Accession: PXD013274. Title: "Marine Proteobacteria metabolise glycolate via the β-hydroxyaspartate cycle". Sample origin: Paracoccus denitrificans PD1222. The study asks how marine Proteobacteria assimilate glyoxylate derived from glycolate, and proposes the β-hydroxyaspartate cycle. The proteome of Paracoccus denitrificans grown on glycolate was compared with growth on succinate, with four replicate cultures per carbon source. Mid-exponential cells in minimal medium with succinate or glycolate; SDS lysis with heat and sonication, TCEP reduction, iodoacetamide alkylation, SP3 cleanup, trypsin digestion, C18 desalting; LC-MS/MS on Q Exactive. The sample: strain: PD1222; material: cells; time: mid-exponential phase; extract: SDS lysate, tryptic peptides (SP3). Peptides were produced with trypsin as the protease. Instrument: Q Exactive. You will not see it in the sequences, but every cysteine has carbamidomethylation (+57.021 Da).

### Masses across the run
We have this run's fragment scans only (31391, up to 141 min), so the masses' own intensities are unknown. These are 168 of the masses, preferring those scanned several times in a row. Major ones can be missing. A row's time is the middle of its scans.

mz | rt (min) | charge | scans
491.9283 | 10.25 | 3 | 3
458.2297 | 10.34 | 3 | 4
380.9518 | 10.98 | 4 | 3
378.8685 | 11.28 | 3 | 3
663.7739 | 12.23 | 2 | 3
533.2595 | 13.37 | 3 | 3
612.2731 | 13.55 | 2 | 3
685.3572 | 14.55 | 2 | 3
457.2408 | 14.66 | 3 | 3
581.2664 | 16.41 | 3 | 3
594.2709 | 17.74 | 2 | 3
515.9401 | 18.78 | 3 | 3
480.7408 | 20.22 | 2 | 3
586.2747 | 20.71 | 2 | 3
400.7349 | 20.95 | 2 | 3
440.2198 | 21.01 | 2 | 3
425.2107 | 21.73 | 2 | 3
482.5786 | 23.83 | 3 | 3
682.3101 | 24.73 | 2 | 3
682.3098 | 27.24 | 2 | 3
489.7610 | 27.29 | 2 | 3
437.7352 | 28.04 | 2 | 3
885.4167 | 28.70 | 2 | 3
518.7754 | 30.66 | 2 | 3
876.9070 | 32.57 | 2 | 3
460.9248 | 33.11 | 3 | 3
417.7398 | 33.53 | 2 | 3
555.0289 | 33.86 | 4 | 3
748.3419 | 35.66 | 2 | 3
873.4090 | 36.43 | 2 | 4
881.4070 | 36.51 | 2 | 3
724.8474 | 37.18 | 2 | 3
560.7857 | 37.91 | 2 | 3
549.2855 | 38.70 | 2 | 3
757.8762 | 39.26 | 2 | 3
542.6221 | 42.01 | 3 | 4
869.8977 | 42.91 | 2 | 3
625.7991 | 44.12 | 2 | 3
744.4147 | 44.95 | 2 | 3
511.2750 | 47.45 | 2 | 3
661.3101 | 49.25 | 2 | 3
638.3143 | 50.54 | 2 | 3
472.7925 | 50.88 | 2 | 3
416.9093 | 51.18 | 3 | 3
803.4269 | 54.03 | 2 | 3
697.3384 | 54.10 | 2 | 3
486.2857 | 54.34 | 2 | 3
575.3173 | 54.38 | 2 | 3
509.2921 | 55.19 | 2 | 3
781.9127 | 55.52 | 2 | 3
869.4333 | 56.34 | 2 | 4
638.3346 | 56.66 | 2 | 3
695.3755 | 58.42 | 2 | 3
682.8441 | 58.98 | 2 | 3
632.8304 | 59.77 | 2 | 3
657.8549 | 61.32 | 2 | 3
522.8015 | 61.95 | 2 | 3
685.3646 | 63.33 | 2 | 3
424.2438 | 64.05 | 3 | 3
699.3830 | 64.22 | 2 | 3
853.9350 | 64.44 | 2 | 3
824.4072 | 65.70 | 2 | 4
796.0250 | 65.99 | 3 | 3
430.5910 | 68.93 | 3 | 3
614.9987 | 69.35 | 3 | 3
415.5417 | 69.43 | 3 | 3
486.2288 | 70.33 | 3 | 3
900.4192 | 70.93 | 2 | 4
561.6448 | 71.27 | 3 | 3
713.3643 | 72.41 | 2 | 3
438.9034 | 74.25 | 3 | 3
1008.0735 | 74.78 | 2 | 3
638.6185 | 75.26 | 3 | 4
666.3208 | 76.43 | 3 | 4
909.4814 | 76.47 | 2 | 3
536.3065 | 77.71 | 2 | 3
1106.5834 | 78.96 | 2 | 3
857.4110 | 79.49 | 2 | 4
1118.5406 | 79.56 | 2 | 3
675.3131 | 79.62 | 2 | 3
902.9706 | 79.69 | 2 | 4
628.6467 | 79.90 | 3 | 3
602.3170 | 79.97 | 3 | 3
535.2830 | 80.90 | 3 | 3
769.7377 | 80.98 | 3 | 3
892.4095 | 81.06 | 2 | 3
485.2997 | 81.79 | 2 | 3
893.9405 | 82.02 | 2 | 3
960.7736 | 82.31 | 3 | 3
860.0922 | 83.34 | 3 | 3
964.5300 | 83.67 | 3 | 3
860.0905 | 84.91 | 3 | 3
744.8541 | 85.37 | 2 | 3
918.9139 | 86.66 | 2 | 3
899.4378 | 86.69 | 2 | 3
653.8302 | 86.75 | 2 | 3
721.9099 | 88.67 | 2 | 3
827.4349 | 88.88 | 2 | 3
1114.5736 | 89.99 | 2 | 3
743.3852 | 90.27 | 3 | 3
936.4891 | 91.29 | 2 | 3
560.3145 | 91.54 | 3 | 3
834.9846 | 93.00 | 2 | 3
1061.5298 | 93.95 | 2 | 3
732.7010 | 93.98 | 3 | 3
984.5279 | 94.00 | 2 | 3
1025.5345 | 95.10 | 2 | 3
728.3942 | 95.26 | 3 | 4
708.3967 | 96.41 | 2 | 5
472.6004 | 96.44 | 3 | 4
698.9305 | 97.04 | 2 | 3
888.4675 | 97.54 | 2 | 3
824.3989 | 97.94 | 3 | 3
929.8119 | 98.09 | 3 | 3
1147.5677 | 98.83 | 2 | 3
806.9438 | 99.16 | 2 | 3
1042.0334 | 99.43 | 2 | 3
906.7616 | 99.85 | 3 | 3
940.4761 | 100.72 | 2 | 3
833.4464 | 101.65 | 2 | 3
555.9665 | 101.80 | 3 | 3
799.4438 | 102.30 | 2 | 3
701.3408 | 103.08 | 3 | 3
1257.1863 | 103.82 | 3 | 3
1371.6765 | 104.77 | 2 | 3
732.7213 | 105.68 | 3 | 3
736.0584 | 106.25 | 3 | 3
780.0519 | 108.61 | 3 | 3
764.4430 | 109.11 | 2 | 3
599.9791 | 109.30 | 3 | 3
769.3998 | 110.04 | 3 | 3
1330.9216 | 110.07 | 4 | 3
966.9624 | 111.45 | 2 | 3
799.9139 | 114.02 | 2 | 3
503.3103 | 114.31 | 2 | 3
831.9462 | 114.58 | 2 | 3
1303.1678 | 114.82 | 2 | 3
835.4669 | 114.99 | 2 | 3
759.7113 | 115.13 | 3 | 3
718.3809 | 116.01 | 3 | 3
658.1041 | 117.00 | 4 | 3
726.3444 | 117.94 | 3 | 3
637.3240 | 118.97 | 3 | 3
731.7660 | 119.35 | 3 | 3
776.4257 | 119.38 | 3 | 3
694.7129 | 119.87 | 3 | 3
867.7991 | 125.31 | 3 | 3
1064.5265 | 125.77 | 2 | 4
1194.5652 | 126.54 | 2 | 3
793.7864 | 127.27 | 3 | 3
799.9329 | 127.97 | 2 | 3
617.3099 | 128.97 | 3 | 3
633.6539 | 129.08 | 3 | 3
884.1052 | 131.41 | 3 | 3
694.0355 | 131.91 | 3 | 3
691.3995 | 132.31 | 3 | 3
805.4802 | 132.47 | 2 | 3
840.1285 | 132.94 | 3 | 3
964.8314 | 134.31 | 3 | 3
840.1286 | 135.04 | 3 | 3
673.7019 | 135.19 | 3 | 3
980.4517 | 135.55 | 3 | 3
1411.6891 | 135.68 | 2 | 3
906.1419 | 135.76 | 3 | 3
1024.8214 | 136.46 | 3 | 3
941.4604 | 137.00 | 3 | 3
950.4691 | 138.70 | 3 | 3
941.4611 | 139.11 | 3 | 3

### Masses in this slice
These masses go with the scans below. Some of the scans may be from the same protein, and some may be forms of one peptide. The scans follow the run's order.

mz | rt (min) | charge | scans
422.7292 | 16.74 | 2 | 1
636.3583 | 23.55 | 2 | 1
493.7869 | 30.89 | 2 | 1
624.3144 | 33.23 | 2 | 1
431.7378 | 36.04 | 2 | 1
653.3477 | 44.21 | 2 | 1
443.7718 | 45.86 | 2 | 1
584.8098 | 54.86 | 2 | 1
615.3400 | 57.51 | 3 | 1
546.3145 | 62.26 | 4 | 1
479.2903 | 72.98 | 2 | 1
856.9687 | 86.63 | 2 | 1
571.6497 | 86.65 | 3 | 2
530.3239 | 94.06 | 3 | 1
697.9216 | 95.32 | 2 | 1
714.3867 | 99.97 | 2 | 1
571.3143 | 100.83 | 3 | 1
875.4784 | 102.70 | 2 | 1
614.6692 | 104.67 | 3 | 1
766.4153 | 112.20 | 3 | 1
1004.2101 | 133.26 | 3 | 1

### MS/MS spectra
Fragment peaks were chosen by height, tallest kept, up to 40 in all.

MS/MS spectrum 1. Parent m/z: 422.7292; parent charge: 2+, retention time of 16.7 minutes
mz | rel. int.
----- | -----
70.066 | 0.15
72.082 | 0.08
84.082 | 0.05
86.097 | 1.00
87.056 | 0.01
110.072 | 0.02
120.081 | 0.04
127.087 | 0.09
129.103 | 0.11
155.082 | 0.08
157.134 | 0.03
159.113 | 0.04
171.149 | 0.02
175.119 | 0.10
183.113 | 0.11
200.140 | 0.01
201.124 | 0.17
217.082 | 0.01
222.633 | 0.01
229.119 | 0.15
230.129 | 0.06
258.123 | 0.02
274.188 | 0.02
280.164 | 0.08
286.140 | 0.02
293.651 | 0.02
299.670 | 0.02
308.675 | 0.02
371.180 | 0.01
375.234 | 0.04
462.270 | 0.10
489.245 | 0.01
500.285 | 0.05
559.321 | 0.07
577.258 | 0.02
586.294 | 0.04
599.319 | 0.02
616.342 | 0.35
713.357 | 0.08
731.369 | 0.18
Peptide matches:
1) LDGPSTVR | 99%
Protein: Biofilm-associated protein (bapA, A0A2Z6L7Z9)
Fragment annotation: 175.119 [y1] | 274.188 [y2] | 375.234 [y3] | 462.270 [y4] | 559.321 [y5] | 280.164 [y5^2] | 616.342 [y6] | 308.675 [y6^2] | 731.369 [y7] | 229.119 [b2] | 286.140 [b3] | 222.633 [y4-18^2] | 599.319 [y6-17] | 299.670 [y6-18^2] | 713.357 [y7-18] | 201.124 [a2] | 127.087 [GP-28 internal] | 155.082 [GP internal] | 70.066 [Imm-P] | 72.082 [Imm-V] | 86.097 [Imm-L/I]

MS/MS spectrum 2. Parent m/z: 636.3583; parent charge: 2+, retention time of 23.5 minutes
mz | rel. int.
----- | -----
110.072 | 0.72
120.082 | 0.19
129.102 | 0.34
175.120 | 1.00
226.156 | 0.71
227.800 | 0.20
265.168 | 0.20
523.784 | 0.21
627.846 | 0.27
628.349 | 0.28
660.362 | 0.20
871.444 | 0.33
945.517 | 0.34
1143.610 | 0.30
Peptide matches:
1) KPTWVIDKER | 99%
Protein: RNA methyltransferase, TrmH family, group 3 (Pden_3826, A1B8P8)
Fragment annotation: 175.120 [y1] | 660.362 [y5] | 945.517 [y7] | 523.784 [y8^2] | 1143.610 [y9] | 226.156 [b2] | 627.846 [prec-17^2] | 628.349 [prec-17^2 M+1]

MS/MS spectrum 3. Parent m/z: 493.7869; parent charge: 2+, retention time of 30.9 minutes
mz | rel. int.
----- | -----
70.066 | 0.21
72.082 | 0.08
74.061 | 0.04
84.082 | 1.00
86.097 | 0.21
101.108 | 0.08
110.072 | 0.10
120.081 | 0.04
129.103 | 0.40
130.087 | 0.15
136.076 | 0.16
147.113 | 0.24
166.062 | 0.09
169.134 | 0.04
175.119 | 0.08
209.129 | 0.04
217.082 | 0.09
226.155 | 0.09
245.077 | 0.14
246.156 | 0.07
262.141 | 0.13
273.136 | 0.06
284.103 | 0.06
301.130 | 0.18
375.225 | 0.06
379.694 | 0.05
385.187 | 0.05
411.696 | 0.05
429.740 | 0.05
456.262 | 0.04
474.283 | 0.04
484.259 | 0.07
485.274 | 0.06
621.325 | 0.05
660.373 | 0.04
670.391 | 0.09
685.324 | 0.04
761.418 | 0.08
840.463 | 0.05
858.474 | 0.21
Against scan 2, this peptide measures about 285.14 Da lighter. Recurring here: scan 2's b2. Moved by the same mass: scan 2's y5 to 375.225 (y3 here), y7 to 660.373 (y5 here), y9 to 858.474 (y7 here).
Peptide matches:
1) KPTWVIDK | 99%
Protein: RNA methyltransferase, TrmH family, group 3 (Pden_3826, A1B8P8)
Fragment annotation: 147.113 [y1] | 262.141 [y2] | 375.225 [y3] | 660.373 [y5] | 761.418 [y6] | 858.474 [y7] | 429.740 [y7^2] | 226.155 [b2] | 840.463 [b7] | 129.103 [y1-18] | 130.087 [y1-17] | 209.129 [b2-17] | 101.108 [a1] | 485.274 [prec-17^2] | 385.187 [PTW internal] | 484.259 [PTWV internal] | 70.066 [Imm-P] | 72.082 [Imm-V] | 74.061 [Imm-T] | 84.082 [Imm-K-17] | 86.097 [Imm-L/I]

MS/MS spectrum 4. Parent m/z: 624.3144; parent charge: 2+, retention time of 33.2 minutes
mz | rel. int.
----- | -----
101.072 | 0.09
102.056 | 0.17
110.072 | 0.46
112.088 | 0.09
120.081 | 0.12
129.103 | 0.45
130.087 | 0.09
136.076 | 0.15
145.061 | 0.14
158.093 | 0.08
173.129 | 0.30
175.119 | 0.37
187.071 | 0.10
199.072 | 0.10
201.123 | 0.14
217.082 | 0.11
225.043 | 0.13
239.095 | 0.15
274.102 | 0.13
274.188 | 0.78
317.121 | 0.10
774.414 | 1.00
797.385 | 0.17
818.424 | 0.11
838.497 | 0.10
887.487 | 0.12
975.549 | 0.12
Peptide matches:
1) SGESLGEAATAVR | 99%
Protein: ABC transporter related protein (Pden_1493, A1B249)
Fragment annotation: 175.119 [y1] | 274.188 [y2] | 774.414 [y8] | 887.487 [y9] | 145.061 [b2] | 274.102 [b3] | 158.093 [y1-17] | 173.129 [SL-28 internal] | 187.071 [GE internal] | 199.072 [ES-18 internal] | 201.123 [SL internal] | 217.082 [ES internal] | 102.056 [Imm-E] | 112.088 [Imm-R-17]

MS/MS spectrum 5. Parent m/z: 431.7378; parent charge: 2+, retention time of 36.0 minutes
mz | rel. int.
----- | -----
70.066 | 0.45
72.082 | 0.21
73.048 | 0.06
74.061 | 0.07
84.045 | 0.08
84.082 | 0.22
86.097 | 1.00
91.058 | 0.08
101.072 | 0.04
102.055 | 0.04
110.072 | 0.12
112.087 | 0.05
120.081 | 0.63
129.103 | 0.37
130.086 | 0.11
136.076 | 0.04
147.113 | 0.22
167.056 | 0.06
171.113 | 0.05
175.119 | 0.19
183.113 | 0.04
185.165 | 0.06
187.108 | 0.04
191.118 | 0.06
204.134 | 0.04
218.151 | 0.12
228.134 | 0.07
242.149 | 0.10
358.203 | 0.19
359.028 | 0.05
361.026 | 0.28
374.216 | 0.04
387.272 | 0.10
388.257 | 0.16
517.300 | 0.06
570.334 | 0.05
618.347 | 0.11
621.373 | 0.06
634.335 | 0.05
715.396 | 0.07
Peptide matches:
1) FPTDIAAK | 99%
Protein: Gamma-glutamylputrescine oxidase (Pden_1398, A1B1V5)
Fragment annotation: 147.113 [y1] | 218.151 [y2] | 517.300 [y5] | 618.347 [y6] | 715.396 [y7] | 358.203 [y7^2] | 129.103 [y1-18] | 130.086 [y1-17] | 70.066 [Imm-P] | 74.061 [Imm-T] | 84.082 [Imm-K-17] | 86.097 [Imm-L/I] | 120.081 [Imm-F]

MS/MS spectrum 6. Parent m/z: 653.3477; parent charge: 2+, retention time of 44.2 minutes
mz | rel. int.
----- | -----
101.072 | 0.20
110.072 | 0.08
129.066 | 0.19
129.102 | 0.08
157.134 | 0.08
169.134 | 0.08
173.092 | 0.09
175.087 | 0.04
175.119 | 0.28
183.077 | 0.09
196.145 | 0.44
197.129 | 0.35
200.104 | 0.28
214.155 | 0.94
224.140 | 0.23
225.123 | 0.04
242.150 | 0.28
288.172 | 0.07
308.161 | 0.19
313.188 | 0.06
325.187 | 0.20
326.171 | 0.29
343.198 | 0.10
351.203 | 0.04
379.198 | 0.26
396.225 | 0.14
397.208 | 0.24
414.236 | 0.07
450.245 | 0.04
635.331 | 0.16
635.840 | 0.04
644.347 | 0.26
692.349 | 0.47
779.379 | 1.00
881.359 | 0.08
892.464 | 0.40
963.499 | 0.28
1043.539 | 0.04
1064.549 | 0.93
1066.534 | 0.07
Peptide matches:
1) QITALSGGQFQR | 99%
Protein: Zinc import ATP-binding protein ZnuC (znuC, A1B9K8)
Fragment annotation: 175.119 [y1] | 450.245 [y3] | 635.331 [y5] | 692.349 [y6] | 779.379 [y7] | 892.464 [y8] | 963.499 [y9] | 1064.549 [y10] | 242.150 [b2] | 343.198 [b3] | 414.236 [b4] | 224.140 [b2-18] | 225.123 [b2-17] | 325.187 [b3-18] | 326.171 [b3-17] | 396.225 [b4-18] | 397.208 [b4-17] | 101.072 [a1] | 214.155 [a2] | 644.347 [prec-18^2] | 173.092 [TA internal]

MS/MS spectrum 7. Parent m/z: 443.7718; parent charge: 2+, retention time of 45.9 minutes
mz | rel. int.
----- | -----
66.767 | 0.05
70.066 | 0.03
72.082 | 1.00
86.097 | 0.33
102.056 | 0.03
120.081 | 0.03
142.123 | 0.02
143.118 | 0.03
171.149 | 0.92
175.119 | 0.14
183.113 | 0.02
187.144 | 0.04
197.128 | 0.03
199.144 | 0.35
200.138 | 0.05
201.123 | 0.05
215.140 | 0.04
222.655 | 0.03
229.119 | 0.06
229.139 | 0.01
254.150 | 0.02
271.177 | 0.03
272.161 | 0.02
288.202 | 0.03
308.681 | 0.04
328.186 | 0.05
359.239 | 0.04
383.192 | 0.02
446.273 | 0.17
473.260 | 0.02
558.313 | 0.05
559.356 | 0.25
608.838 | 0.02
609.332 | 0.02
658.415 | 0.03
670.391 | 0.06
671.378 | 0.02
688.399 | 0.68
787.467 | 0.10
Peptide matches:
1) VVELSAIR | 99%
Protein: Biofilm-associated protein (bapA, A0A2Z6L7Z9)
Fragment annotation: 175.119 [y1] | 288.202 [y2] | 359.239 [y3] | 446.273 [y4] | 559.356 [y5] | 688.399 [y6] | 787.467 [y7] | 199.144 [b2] | 328.186 [b3] | 271.177 [y2-17] | 670.391 [y6-18] | 671.378 [y6-17] | 171.149 [a2] | 183.113 [LS-18 internal] | 201.123 [LS internal] | 229.119 [VE internal] | 254.150 [LSA-18 internal] | 272.161 [LSA internal] | 72.082 [Imm-V] | 86.097 [Imm-L/I] | 102.056 [Imm-E]

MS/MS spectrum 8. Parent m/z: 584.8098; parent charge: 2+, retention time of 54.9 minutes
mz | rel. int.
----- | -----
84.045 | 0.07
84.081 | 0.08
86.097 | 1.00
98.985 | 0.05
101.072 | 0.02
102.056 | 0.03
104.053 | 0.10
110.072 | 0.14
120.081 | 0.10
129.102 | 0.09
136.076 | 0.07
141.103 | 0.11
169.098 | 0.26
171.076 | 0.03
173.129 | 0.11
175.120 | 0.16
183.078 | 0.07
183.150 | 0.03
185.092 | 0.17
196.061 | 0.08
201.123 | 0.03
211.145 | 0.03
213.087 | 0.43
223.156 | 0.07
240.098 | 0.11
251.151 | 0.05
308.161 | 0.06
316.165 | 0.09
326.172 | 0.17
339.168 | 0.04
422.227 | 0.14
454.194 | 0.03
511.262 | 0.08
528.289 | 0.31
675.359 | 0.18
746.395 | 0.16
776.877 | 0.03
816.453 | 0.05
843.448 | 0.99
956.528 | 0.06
Peptide matches:
1) DPLPAFPQQR | 99%
Protein: Gamma-glutamylputrescine oxidase (Pden_1398, A1B1V5)
Fragment annotation: 175.120 [y1] | 528.289 [y4] | 675.359 [y5] | 746.395 [y6] | 843.448 [y7] | 422.227 [y7^2] | 956.528 [y8] | 213.087 [b2] | 326.172 [b3] | 511.262 [y4-17] | 308.161 [b3-18] | 185.092 [a2] | 141.103 [PA-28 internal] | 169.098 [PA internal] | 183.150 [PL-28 internal] | 211.145 [PL internal] | 316.165 [PAF internal] | 84.045 [Imm-Q-17] | 86.097 [Imm-L/I] | 101.072 [Imm-Q] | 120.081 [Imm-F]

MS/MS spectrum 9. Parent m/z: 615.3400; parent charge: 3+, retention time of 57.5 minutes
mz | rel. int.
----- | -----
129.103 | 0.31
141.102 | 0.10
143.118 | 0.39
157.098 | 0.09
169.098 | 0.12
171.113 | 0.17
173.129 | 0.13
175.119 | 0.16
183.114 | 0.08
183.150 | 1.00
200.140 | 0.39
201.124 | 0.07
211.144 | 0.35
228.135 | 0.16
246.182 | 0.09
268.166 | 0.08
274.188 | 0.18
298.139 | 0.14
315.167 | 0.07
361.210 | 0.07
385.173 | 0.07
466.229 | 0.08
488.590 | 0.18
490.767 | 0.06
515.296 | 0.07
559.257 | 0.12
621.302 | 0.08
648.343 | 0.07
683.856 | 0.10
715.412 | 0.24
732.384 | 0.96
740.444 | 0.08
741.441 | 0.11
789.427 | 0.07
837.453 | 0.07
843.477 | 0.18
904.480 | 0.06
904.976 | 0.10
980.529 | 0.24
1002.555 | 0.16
Peptide matches:
1) AVPLPAESVHQGAALEVR | 99%
Protein: RNA methyltransferase, TrmH family, group 3 (Pden_3826, A1B8P8)
Fragment annotation: 175.119 [y1] | 274.188 [y2] | 715.412 [y7] | 843.477 [y8] | 980.529 [y9] | 490.767 [y9^2] | 648.343 [y12^2] | 683.856 [y13^2] | 732.384 [y14^2] | 837.453 [y16^2] | 171.113 [b2] | 268.166 [b3] | 143.118 [a2] | 141.102 [PA-28 internal] | 169.098 [PA internal] | 183.150 [PL-28 internal] | 211.144 [PL internal] | 298.139 [PAE internal] | 385.173 [PAES internal] | 621.302 [PAESVH internal]

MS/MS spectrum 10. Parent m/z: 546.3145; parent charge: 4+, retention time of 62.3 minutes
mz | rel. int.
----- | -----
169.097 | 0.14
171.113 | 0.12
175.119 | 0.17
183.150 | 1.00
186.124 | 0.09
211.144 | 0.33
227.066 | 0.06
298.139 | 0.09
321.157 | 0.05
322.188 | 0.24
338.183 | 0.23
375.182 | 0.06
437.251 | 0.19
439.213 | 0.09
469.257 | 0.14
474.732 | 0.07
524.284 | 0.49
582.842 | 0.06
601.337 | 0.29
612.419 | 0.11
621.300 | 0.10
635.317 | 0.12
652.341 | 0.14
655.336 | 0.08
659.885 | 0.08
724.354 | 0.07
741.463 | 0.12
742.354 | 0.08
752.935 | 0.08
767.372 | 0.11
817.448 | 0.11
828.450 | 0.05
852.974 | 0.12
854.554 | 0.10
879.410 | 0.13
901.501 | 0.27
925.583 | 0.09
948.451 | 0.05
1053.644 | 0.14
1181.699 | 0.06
Relative to scan 9, this peptide measures about 338.23 Da heavier. The peaks in common include that scan's b2. Shifted by that mass, divided by the ion's charge: scan 9's y2 to 612.419 (y5 here), y7 to 1053.644 (y10 here), y8 to 1181.699 (y11 here), y9^2 to 659.885 (y12^2 here), y13^2 to 852.974 (y16^2 here).
Peptide matches:
1) AVPLPAESVHQGAALEVRPLK | 99%
Protein: RNA methyltransferase, TrmH family, group 3 (Pden_3826, A1B8P8)
Fragment annotation: 612.419 [y5] | 741.463 [y6] | 854.554 [y7] | 925.583 [y8] | 1053.644 [y10] | 1181.699 [y11] | 659.885 [y12^2] | 752.935 [y14^2] | 852.974 [y16^2] | 901.501 [y17^2] | 601.337 [y17^3] | 171.113 [b2] | 582.842 [y11-17^2] | 298.139 [PAE internal] | 621.300 [PAESVH internal]
Probably co-isolated: ALHFWSEDQSVYR, 3+, precursor 546.60. Ions: 175.119 [y1] | 322.188 [b3] | 338.183 [y2] | 437.251 [y3] | 469.257 [b4] | 524.284 [y4] | 652.341 [y5] | 655.336 [b5] | 767.372 [y6]

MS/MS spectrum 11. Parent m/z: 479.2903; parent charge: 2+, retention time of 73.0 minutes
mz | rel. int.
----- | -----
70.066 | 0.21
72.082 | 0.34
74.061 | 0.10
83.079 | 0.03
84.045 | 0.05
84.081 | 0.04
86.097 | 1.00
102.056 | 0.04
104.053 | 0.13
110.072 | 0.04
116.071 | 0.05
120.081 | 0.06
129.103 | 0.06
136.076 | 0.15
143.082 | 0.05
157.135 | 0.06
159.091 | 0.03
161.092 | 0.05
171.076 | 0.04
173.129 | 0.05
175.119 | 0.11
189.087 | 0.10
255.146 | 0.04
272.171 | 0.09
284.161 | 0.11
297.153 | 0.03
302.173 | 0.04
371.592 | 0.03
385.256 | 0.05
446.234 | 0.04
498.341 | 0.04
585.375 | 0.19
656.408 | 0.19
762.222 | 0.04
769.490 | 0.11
Peptide matches:
1) STLASLIPR | 99%
Protein: ABC transporter related protein (Pden_1493, A1B249)
Fragment annotation: 175.119 [y1] | 272.171 [y2] | 385.256 [y3] | 498.341 [y4] | 585.375 [y5] | 656.408 [y6] | 769.490 [y7] | 189.087 [b2] | 302.173 [b3] | 255.146 [y2-17] | 171.076 [b2-18] | 284.161 [b3-18] | 161.092 [a2] | 70.066 [Imm-P] | 74.061 [Imm-T] | 86.097 [Imm-L/I]

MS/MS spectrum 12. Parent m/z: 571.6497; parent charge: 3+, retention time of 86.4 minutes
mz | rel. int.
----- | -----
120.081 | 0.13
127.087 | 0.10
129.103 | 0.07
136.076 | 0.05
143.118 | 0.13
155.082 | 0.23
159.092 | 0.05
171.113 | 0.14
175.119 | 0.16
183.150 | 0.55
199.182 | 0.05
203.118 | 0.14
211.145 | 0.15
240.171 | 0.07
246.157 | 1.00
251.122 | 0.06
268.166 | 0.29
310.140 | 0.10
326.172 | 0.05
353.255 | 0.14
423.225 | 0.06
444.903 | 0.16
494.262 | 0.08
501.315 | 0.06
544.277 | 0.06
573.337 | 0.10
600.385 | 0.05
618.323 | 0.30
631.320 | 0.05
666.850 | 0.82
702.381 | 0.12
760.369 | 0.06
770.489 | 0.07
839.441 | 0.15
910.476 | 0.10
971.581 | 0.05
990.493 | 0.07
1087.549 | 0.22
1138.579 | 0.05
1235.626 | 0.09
Peptide matches:
1) LGPLPPDLAHEIVDAR | 99%
Protein: RNA methyltransferase, TrmH family, group 3 (Pden_3826, A1B8P8)
Fragment annotation: 175.119 [y1] | 246.157 [y2] | 573.337 [y5] | 702.381 [y6] | 839.441 [y7] | 910.476 [y8] | 1138.579 [y10] | 618.323 [y11^2] | 666.850 [y12^2] | 171.113 [b2] | 268.166 [b3] | 143.118 [a2] | 240.171 [a3] | 127.087 [GP-28 internal] | 155.082 [GP internal] | 183.150 [PL-28 internal] | 211.145 [PL internal] | 310.140 [PPD internal] | 326.172 [PDL internal] | 423.225 [LPPD internal] | 494.262 [PPDLA internal] | 631.320 [PPDLAH internal]

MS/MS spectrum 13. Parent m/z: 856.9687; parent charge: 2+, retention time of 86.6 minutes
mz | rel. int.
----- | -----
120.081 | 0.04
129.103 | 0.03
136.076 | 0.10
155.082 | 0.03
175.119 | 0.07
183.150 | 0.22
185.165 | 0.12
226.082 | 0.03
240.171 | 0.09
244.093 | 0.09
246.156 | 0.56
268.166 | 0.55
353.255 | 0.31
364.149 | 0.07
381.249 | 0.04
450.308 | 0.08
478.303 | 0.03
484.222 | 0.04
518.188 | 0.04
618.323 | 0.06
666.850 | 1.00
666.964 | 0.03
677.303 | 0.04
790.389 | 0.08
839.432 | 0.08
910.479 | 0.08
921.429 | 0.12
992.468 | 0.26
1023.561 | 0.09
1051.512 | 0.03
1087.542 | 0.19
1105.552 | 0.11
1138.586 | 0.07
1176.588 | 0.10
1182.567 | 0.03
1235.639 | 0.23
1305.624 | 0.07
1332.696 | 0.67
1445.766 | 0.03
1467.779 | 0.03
Same neutral mass as scan 12, in a different charge state and at about the same time. Recurring here: scan 12's b3, y1, y2, y7, y8, y10, y11^2 and y12^2.
Peptide matches:
1) LGPLPPDLAHEIVDAR | 99%
Protein: RNA methyltransferase, TrmH family, group 3 (Pden_3826, A1B8P8)
Fragment annotation: 175.119 [y1] | 246.156 [y2] | 839.432 [y7] | 910.479 [y8] | 1023.561 [y9] | 1138.586 [y10] | 1235.639 [y11] | 618.323 [y11^2] | 1332.696 [y12] | 666.850 [y12^2] | 1445.766 [y13] | 268.166 [b3] | 381.249 [b4] | 478.303 [b5] | 1467.779 [b14] | 240.171 [a3] | 353.255 [a4] | 450.308 [a5] | 155.082 [GP internal]

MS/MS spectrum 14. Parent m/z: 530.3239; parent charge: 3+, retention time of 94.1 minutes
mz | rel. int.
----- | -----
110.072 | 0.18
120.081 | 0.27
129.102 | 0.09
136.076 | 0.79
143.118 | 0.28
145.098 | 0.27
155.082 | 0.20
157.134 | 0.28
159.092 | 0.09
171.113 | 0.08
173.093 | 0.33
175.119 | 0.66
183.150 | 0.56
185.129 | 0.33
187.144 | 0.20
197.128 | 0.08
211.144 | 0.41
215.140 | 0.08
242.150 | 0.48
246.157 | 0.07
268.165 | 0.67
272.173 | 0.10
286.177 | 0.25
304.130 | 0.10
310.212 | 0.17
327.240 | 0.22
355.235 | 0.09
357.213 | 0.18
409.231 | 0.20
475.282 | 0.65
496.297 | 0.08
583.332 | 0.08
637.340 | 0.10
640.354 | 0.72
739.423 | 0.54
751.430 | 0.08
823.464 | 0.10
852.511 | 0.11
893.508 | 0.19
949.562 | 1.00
Peptide matches:
1) ATLALGLPLVGSHLAR | 99%
Protein: Multidrug-efflux transporter (Pden_0650, A1AZR8)
Fragment annotation: 175.119 [y1] | 246.157 [y2] | 496.297 [y4] | 583.332 [y5] | 640.354 [y6] | 739.423 [y7] | 852.511 [y8] | 949.562 [y9] | 475.282 [y9^2] | 173.093 [b2] | 286.177 [b3] | 357.213 [b4] | 155.082 [b2-18] | 268.165 [b3-18] | 145.098 [a2] | 143.118 [LG-28 internal] | 157.134 [LA-28 internal] | 171.113 [LG internal] | 183.150 [LP-28 internal] | 185.129 [LA internal] | 187.144 [TL-28 internal] | 197.128 [TL-18 internal] | 211.144 [LP internal] | 215.140 [TL internal] | 242.150 [ALG internal] | 310.212 [PLV internal] | 355.235 [LALG internal] | 110.072 [Imm-H]

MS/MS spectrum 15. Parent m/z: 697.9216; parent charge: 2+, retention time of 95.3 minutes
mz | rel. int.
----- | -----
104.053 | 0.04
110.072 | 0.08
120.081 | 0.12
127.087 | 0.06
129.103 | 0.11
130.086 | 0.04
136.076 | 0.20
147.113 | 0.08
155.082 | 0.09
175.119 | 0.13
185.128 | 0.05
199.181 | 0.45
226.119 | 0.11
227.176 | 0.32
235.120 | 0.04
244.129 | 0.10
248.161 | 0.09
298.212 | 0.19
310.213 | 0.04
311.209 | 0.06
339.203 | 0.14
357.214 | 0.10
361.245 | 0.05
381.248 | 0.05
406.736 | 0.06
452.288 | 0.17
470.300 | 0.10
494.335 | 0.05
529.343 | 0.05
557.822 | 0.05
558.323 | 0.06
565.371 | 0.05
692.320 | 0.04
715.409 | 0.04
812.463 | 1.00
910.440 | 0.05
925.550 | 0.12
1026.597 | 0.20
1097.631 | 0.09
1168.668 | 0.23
Peptide matches:
1) LIAATLPGELAGLR | 99%
Protein: Uncharacterized protein (Pden_3683, A1B8A6)
Fragment annotation: 175.119 [y1] | 529.343 [y5] | 715.409 [y7] | 812.463 [y8] | 406.736 [y8^2] | 925.550 [y9] | 1026.597 [y10] | 1097.631 [y11] | 1168.668 [y12] | 227.176 [b2] | 298.212 [b3] | 470.300 [b5] | 452.288 [b5-18] | 565.371 [b6-18] | 199.181 [a2] | 127.087 [PG-28 internal] | 155.082 [PG internal] | 185.128 [IA internal] | 226.119 [AAT-18 internal] | 244.129 [AAT internal] | 357.214 [IAAT internal]

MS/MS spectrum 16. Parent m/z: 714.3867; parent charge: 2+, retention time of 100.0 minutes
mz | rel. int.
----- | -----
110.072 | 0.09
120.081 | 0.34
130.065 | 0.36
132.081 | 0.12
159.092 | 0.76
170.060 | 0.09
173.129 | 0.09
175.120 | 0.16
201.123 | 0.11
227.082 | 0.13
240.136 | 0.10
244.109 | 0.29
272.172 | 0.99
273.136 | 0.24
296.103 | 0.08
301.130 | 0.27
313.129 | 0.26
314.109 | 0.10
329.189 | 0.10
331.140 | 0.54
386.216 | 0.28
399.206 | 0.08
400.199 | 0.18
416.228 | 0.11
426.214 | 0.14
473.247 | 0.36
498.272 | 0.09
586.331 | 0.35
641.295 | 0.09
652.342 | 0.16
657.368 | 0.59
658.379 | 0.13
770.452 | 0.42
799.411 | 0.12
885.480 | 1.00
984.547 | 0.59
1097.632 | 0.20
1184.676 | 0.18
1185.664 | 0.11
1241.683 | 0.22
Peptide matches:
1) WGSLVDLALSGPGR | 99%
Protein: RNA methyltransferase, TrmH family, group 3 (Pden_3826, A1B8P8)
Fragment annotation: 175.120 [y1] | 386.216 [y4] | 473.247 [y5] | 586.331 [y6] | 657.368 [y7] | 770.452 [y8] | 885.480 [y9] | 984.547 [y10] | 1097.632 [y11] | 1241.683 [y13] | 244.109 [b2] | 331.140 [b3] | 313.129 [b3-18] | 426.214 [b4-18] | 173.129 [SL-28 internal] | 201.123 [SL internal] | 159.092 [Imm-W]

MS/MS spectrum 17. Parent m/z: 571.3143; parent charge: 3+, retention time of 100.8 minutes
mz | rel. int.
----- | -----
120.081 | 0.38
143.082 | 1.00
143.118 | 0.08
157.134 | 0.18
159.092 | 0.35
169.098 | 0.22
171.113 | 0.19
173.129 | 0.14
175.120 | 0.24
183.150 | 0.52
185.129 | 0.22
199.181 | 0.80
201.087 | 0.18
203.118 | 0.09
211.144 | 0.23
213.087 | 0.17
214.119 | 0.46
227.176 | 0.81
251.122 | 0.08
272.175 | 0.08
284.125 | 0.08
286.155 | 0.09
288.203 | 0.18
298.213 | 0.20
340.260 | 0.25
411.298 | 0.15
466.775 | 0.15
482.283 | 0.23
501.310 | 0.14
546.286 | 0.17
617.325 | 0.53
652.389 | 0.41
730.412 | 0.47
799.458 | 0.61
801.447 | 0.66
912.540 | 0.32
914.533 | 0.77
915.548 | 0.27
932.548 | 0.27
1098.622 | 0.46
Peptide matches:
1) AAAAETVWLFGLHAVR | 99%
Protein: RNA methyltransferase, TrmH family, group 3 (Pden_3826, A1B8P8)
Fragment annotation: 175.120 [y1] | 482.283 [y4] | 652.389 [y6] | 799.458 [y7] | 912.540 [y8] | 1098.622 [y9] | 143.082 [b2] | 214.119 [b3] | 120.081 [Imm-F] | 159.092 [Imm-W]
Probably co-isolated: LLLALAEELR, 2+, precursor 570.85. Ions: 227.176 [b2] | 288.203 [y2] | 340.260 [b3] | 411.298 [b4] | 546.286 [y4] | 617.325 [y5] | 730.412 [y6] | 801.447 [y7] | 914.533 [y8]

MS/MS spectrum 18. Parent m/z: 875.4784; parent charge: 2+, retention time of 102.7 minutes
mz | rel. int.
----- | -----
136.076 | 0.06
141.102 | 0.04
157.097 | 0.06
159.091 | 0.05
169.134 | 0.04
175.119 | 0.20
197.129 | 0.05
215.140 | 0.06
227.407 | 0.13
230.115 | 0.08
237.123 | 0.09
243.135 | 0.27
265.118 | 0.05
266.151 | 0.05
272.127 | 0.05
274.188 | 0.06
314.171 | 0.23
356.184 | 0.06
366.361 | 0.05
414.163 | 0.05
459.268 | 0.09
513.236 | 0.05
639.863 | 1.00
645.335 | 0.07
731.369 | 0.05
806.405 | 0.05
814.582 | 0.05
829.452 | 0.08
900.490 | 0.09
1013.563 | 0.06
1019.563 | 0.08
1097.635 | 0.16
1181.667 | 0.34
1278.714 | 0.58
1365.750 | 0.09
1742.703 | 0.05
Peptide matches:
1) LEAASPPALAALADAVNR | 99%
Protein: DNA-directed DNA polymerase (Pden_5114, A1BCD0)
Fragment annotation: 175.119 [y1] | 459.268 [y4] | 645.335 [y6] | 829.452 [y8] | 900.490 [y9] | 1013.563 [y10] | 1181.667 [y12] | 1278.714 [y13] | 639.863 [y13^2] | 1365.750 [y14] | 243.135 [b2] | 314.171 [b3] | 215.140 [a2] | 230.115 [AAS internal] | 266.151 [PPA internal]

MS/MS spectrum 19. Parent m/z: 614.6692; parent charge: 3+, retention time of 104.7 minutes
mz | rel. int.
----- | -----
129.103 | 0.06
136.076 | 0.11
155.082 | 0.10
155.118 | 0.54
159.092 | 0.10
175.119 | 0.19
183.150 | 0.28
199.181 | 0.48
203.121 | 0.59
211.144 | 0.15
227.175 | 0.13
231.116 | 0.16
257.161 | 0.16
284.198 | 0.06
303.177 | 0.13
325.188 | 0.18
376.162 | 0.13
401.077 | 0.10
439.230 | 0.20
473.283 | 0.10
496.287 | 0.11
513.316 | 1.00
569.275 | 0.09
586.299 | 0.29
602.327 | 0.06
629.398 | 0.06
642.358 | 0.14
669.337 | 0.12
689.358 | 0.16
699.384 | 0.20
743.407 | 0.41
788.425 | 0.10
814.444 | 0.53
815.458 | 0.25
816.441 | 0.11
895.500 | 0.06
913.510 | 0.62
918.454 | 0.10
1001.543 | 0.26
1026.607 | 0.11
Peptide matches:
1) VMPINNFIVATEPLGAR | 99%
Protein: Gamma-glutamylputrescine oxidase (Pden_1398, A1B1V5)
Fragment annotation: 175.119 [y1] | 303.177 [y3] | 513.316 [y5] | 257.161 [y5^2] | 642.358 [y6] | 743.407 [y7] | 814.444 [y8] | 913.510 [y9] | 1026.607 [y10] | 231.116 [b2] | 669.337 [b6] | 496.287 [y5-17] | 895.500 [y9-18] | 203.121 [a2] | 183.150 [PI-28 internal] | 211.144 [PI internal] | 284.198 [IVA internal] | 325.188 [PIN internal] | 376.162 [NNF internal] | 439.230 [PINN internal] | 586.299 [PINNF internal] | 699.384 [PINNFI internal]

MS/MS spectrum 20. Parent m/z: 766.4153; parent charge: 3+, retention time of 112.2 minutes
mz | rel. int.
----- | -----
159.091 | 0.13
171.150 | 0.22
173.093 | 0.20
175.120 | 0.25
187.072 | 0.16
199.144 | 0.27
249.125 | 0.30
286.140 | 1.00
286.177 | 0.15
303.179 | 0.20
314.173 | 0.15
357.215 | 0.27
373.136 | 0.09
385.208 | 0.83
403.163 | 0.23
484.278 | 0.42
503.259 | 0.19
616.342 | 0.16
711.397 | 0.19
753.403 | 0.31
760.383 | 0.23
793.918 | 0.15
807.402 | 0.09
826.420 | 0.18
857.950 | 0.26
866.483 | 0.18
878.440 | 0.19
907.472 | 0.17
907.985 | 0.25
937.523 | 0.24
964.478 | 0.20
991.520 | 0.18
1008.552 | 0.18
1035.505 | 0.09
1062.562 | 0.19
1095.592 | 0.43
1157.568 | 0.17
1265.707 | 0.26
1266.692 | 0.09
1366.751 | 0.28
Peptide matches:
1) ADVVVVGAGYTGLSAALHLAEAGR | 99%
Protein: Gamma-glutamylputrescine oxidase (Pden_1398, A1B1V5)
Fragment annotation: 175.120 [y1] | 303.179 [y3] | 503.259 [y5] | 616.342 [y6] | 753.403 [y7] | 866.483 [y8] | 937.523 [y9] | 1008.552 [y10] | 1095.592 [y11] | 1265.707 [y13] | 1366.751 [y14] | 793.918 [y16^2] | 857.950 [y18^2] | 907.472 [y19^2] | 187.072 [b2] | 286.140 [b3] | 385.208 [b4] | 484.278 [b5] | 711.397 [b8] | 991.520 [y10-17] | 357.215 [a4] | 171.150 [VV-28 internal] | 199.144 [VV internal] | 314.173 [DVV internal]

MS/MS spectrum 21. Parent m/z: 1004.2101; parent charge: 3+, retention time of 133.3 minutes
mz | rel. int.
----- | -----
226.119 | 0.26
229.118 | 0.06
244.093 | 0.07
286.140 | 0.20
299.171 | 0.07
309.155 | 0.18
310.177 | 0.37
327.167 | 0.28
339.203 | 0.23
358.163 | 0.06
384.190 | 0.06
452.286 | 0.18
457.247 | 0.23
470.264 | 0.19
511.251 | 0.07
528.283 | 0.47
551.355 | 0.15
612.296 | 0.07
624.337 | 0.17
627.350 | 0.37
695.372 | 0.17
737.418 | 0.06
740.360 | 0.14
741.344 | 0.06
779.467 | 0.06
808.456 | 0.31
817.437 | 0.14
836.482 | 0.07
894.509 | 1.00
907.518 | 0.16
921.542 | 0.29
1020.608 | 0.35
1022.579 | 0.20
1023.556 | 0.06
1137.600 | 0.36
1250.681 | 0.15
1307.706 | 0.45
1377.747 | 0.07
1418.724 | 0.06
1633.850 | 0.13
Peptide matches:
1) ALLGDPQLLVLDEPTQGLDQPGIVAFYK | 99%
Protein: Zinc import ATP-binding protein ZnuC (znuC, A1B9K8)
Fragment annotation: 310.177 [y2] | 457.247 [y3] | 528.283 [y4] | 627.350 [y5] | 894.509 [y8] | 1022.579 [y9] | 1137.600 [y10] | 1250.681 [y11] | 1307.706 [y12] | 1633.850 [y15] | 817.437 [y15^2] | 470.264 [b5] | 695.372 [b7] | 808.456 [b8] | 921.542 [b9] | 1020.608 [b10] | 1377.747 [b13] | 511.251 [y4-17] | 1418.724 [y13-17] | 226.119 [PQ internal] | 229.118 [LD internal] | 244.093 [DQ internal] | 286.140 [LGD internal] | 299.171 [QGL internal] | 309.155 [PTQ-18 internal] | 327.167 [PTQ internal] | 339.203 [PQL internal] | 358.163 [LDE internal] | 384.190 [PTQG internal] | 452.286 [PQLL internal] | 551.355 [PQLLV internal] | 612.296 [PTQGLD internal]

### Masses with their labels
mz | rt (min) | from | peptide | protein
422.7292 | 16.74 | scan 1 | LDGPSTVR | bapA
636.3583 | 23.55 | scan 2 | KPTWVIDKER | RNA methyltransferase, TrmH family, group 3 (A1B8P8)
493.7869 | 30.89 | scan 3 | KPTWVIDK | RNA methyltransferase, TrmH family, group 3 (A1B8P8)
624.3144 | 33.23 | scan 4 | SGESLGEAATAVR | ABC transporter related protein (A1B249)
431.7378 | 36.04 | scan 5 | FPTDIAAK | Gamma-glutamylputrescine oxidase (A1B1V5)
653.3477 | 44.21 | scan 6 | QITALSGGQFQR | znuC
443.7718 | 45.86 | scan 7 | VVELSAIR | bapA
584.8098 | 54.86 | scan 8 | DPLPAFPQQR | Gamma-glutamylputrescine oxidase (A1B1V5)
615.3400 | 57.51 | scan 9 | AVPLPAESVHQGAALEVR | RNA methyltransferase, TrmH family, group 3 (A1B8P8)
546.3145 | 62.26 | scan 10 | AVPLPAESVHQGAALEVRPLK | RNA methyltransferase, TrmH family, group 3 (A1B8P8)
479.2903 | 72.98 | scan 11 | STLASLIPR | ABC transporter related protein (A1B249)
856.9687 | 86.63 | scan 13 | LGPLPPDLAHEIVDAR | RNA methyltransferase, TrmH family, group 3 (A1B8P8)
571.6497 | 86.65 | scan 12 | LGPLPPDLAHEIVDAR | RNA methyltransferase, TrmH family, group 3 (A1B8P8)
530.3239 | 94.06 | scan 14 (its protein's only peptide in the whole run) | ATLALGLPLVGSHLAR | Multidrug-efflux transporter (A1AZR8) (rests on one peptide)
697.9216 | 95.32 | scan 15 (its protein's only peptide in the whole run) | LIAATLPGELAGLR | Uncharacterized protein (A1B8A6) (rests on one peptide)
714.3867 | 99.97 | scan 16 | WGSLVDLALSGPGR | RNA methyltransferase, TrmH family, group 3 (A1B8P8)
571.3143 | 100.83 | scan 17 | AAAAETVWLFGLHAVR | RNA methyltransferase, TrmH family, group 3 (A1B8P8)
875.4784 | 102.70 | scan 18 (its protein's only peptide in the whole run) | LEAASPPALAALADAVNR | DNA-directed DNA polymerase (A1BCD0) (rests on one peptide)
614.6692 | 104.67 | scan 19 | VMPINNFIVATEPLGAR | Gamma-glutamylputrescine oxidase (A1B1V5)
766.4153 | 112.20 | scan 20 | ADVVVVGAGYTGLSAALHLAEAGR | Gamma-glutamylputrescine oxidase (A1B1V5)
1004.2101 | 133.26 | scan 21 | ALLGDPQLLVLDEPTQGLDQPGIVAFYK | znuC

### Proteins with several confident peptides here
- Scans 1 and 7: 2 peptides of Biofilm-associated protein (bapA, A0A2Z6L7Z9). These scans cover residues 15-30 of its 2211 residues.
- Scans 2, 3, 9, 10, 12, 13, 16 and 17: 7 peptides of RNA methyltransferase, TrmH family, group 3 (Pden_3826, A1B8P8). These scans cover residues 10-19, 23-38, 61-76 and 81-115 of its 265 residues.
- Scans 4 and 11: 2 peptides of ABC transporter related protein (Pden_1493, A1B249). These scans cover residues 236-248 and 393-401 of its 606 residues.
- Scans 5, 8, 19 and 20: 4 peptides of Gamma-glutamylputrescine oxidase (Pden_1398, A1B1V5). These scans cover residues 23-32, 37-60, 261-277 and 318-325 of its 436 residues.
- Scans 6 and 21: 2 peptides of Zinc import ATP-binding protein ZnuC (znuC, A1B9K8). These scans cover residues 118-129 and 135-162 of its 254 residues.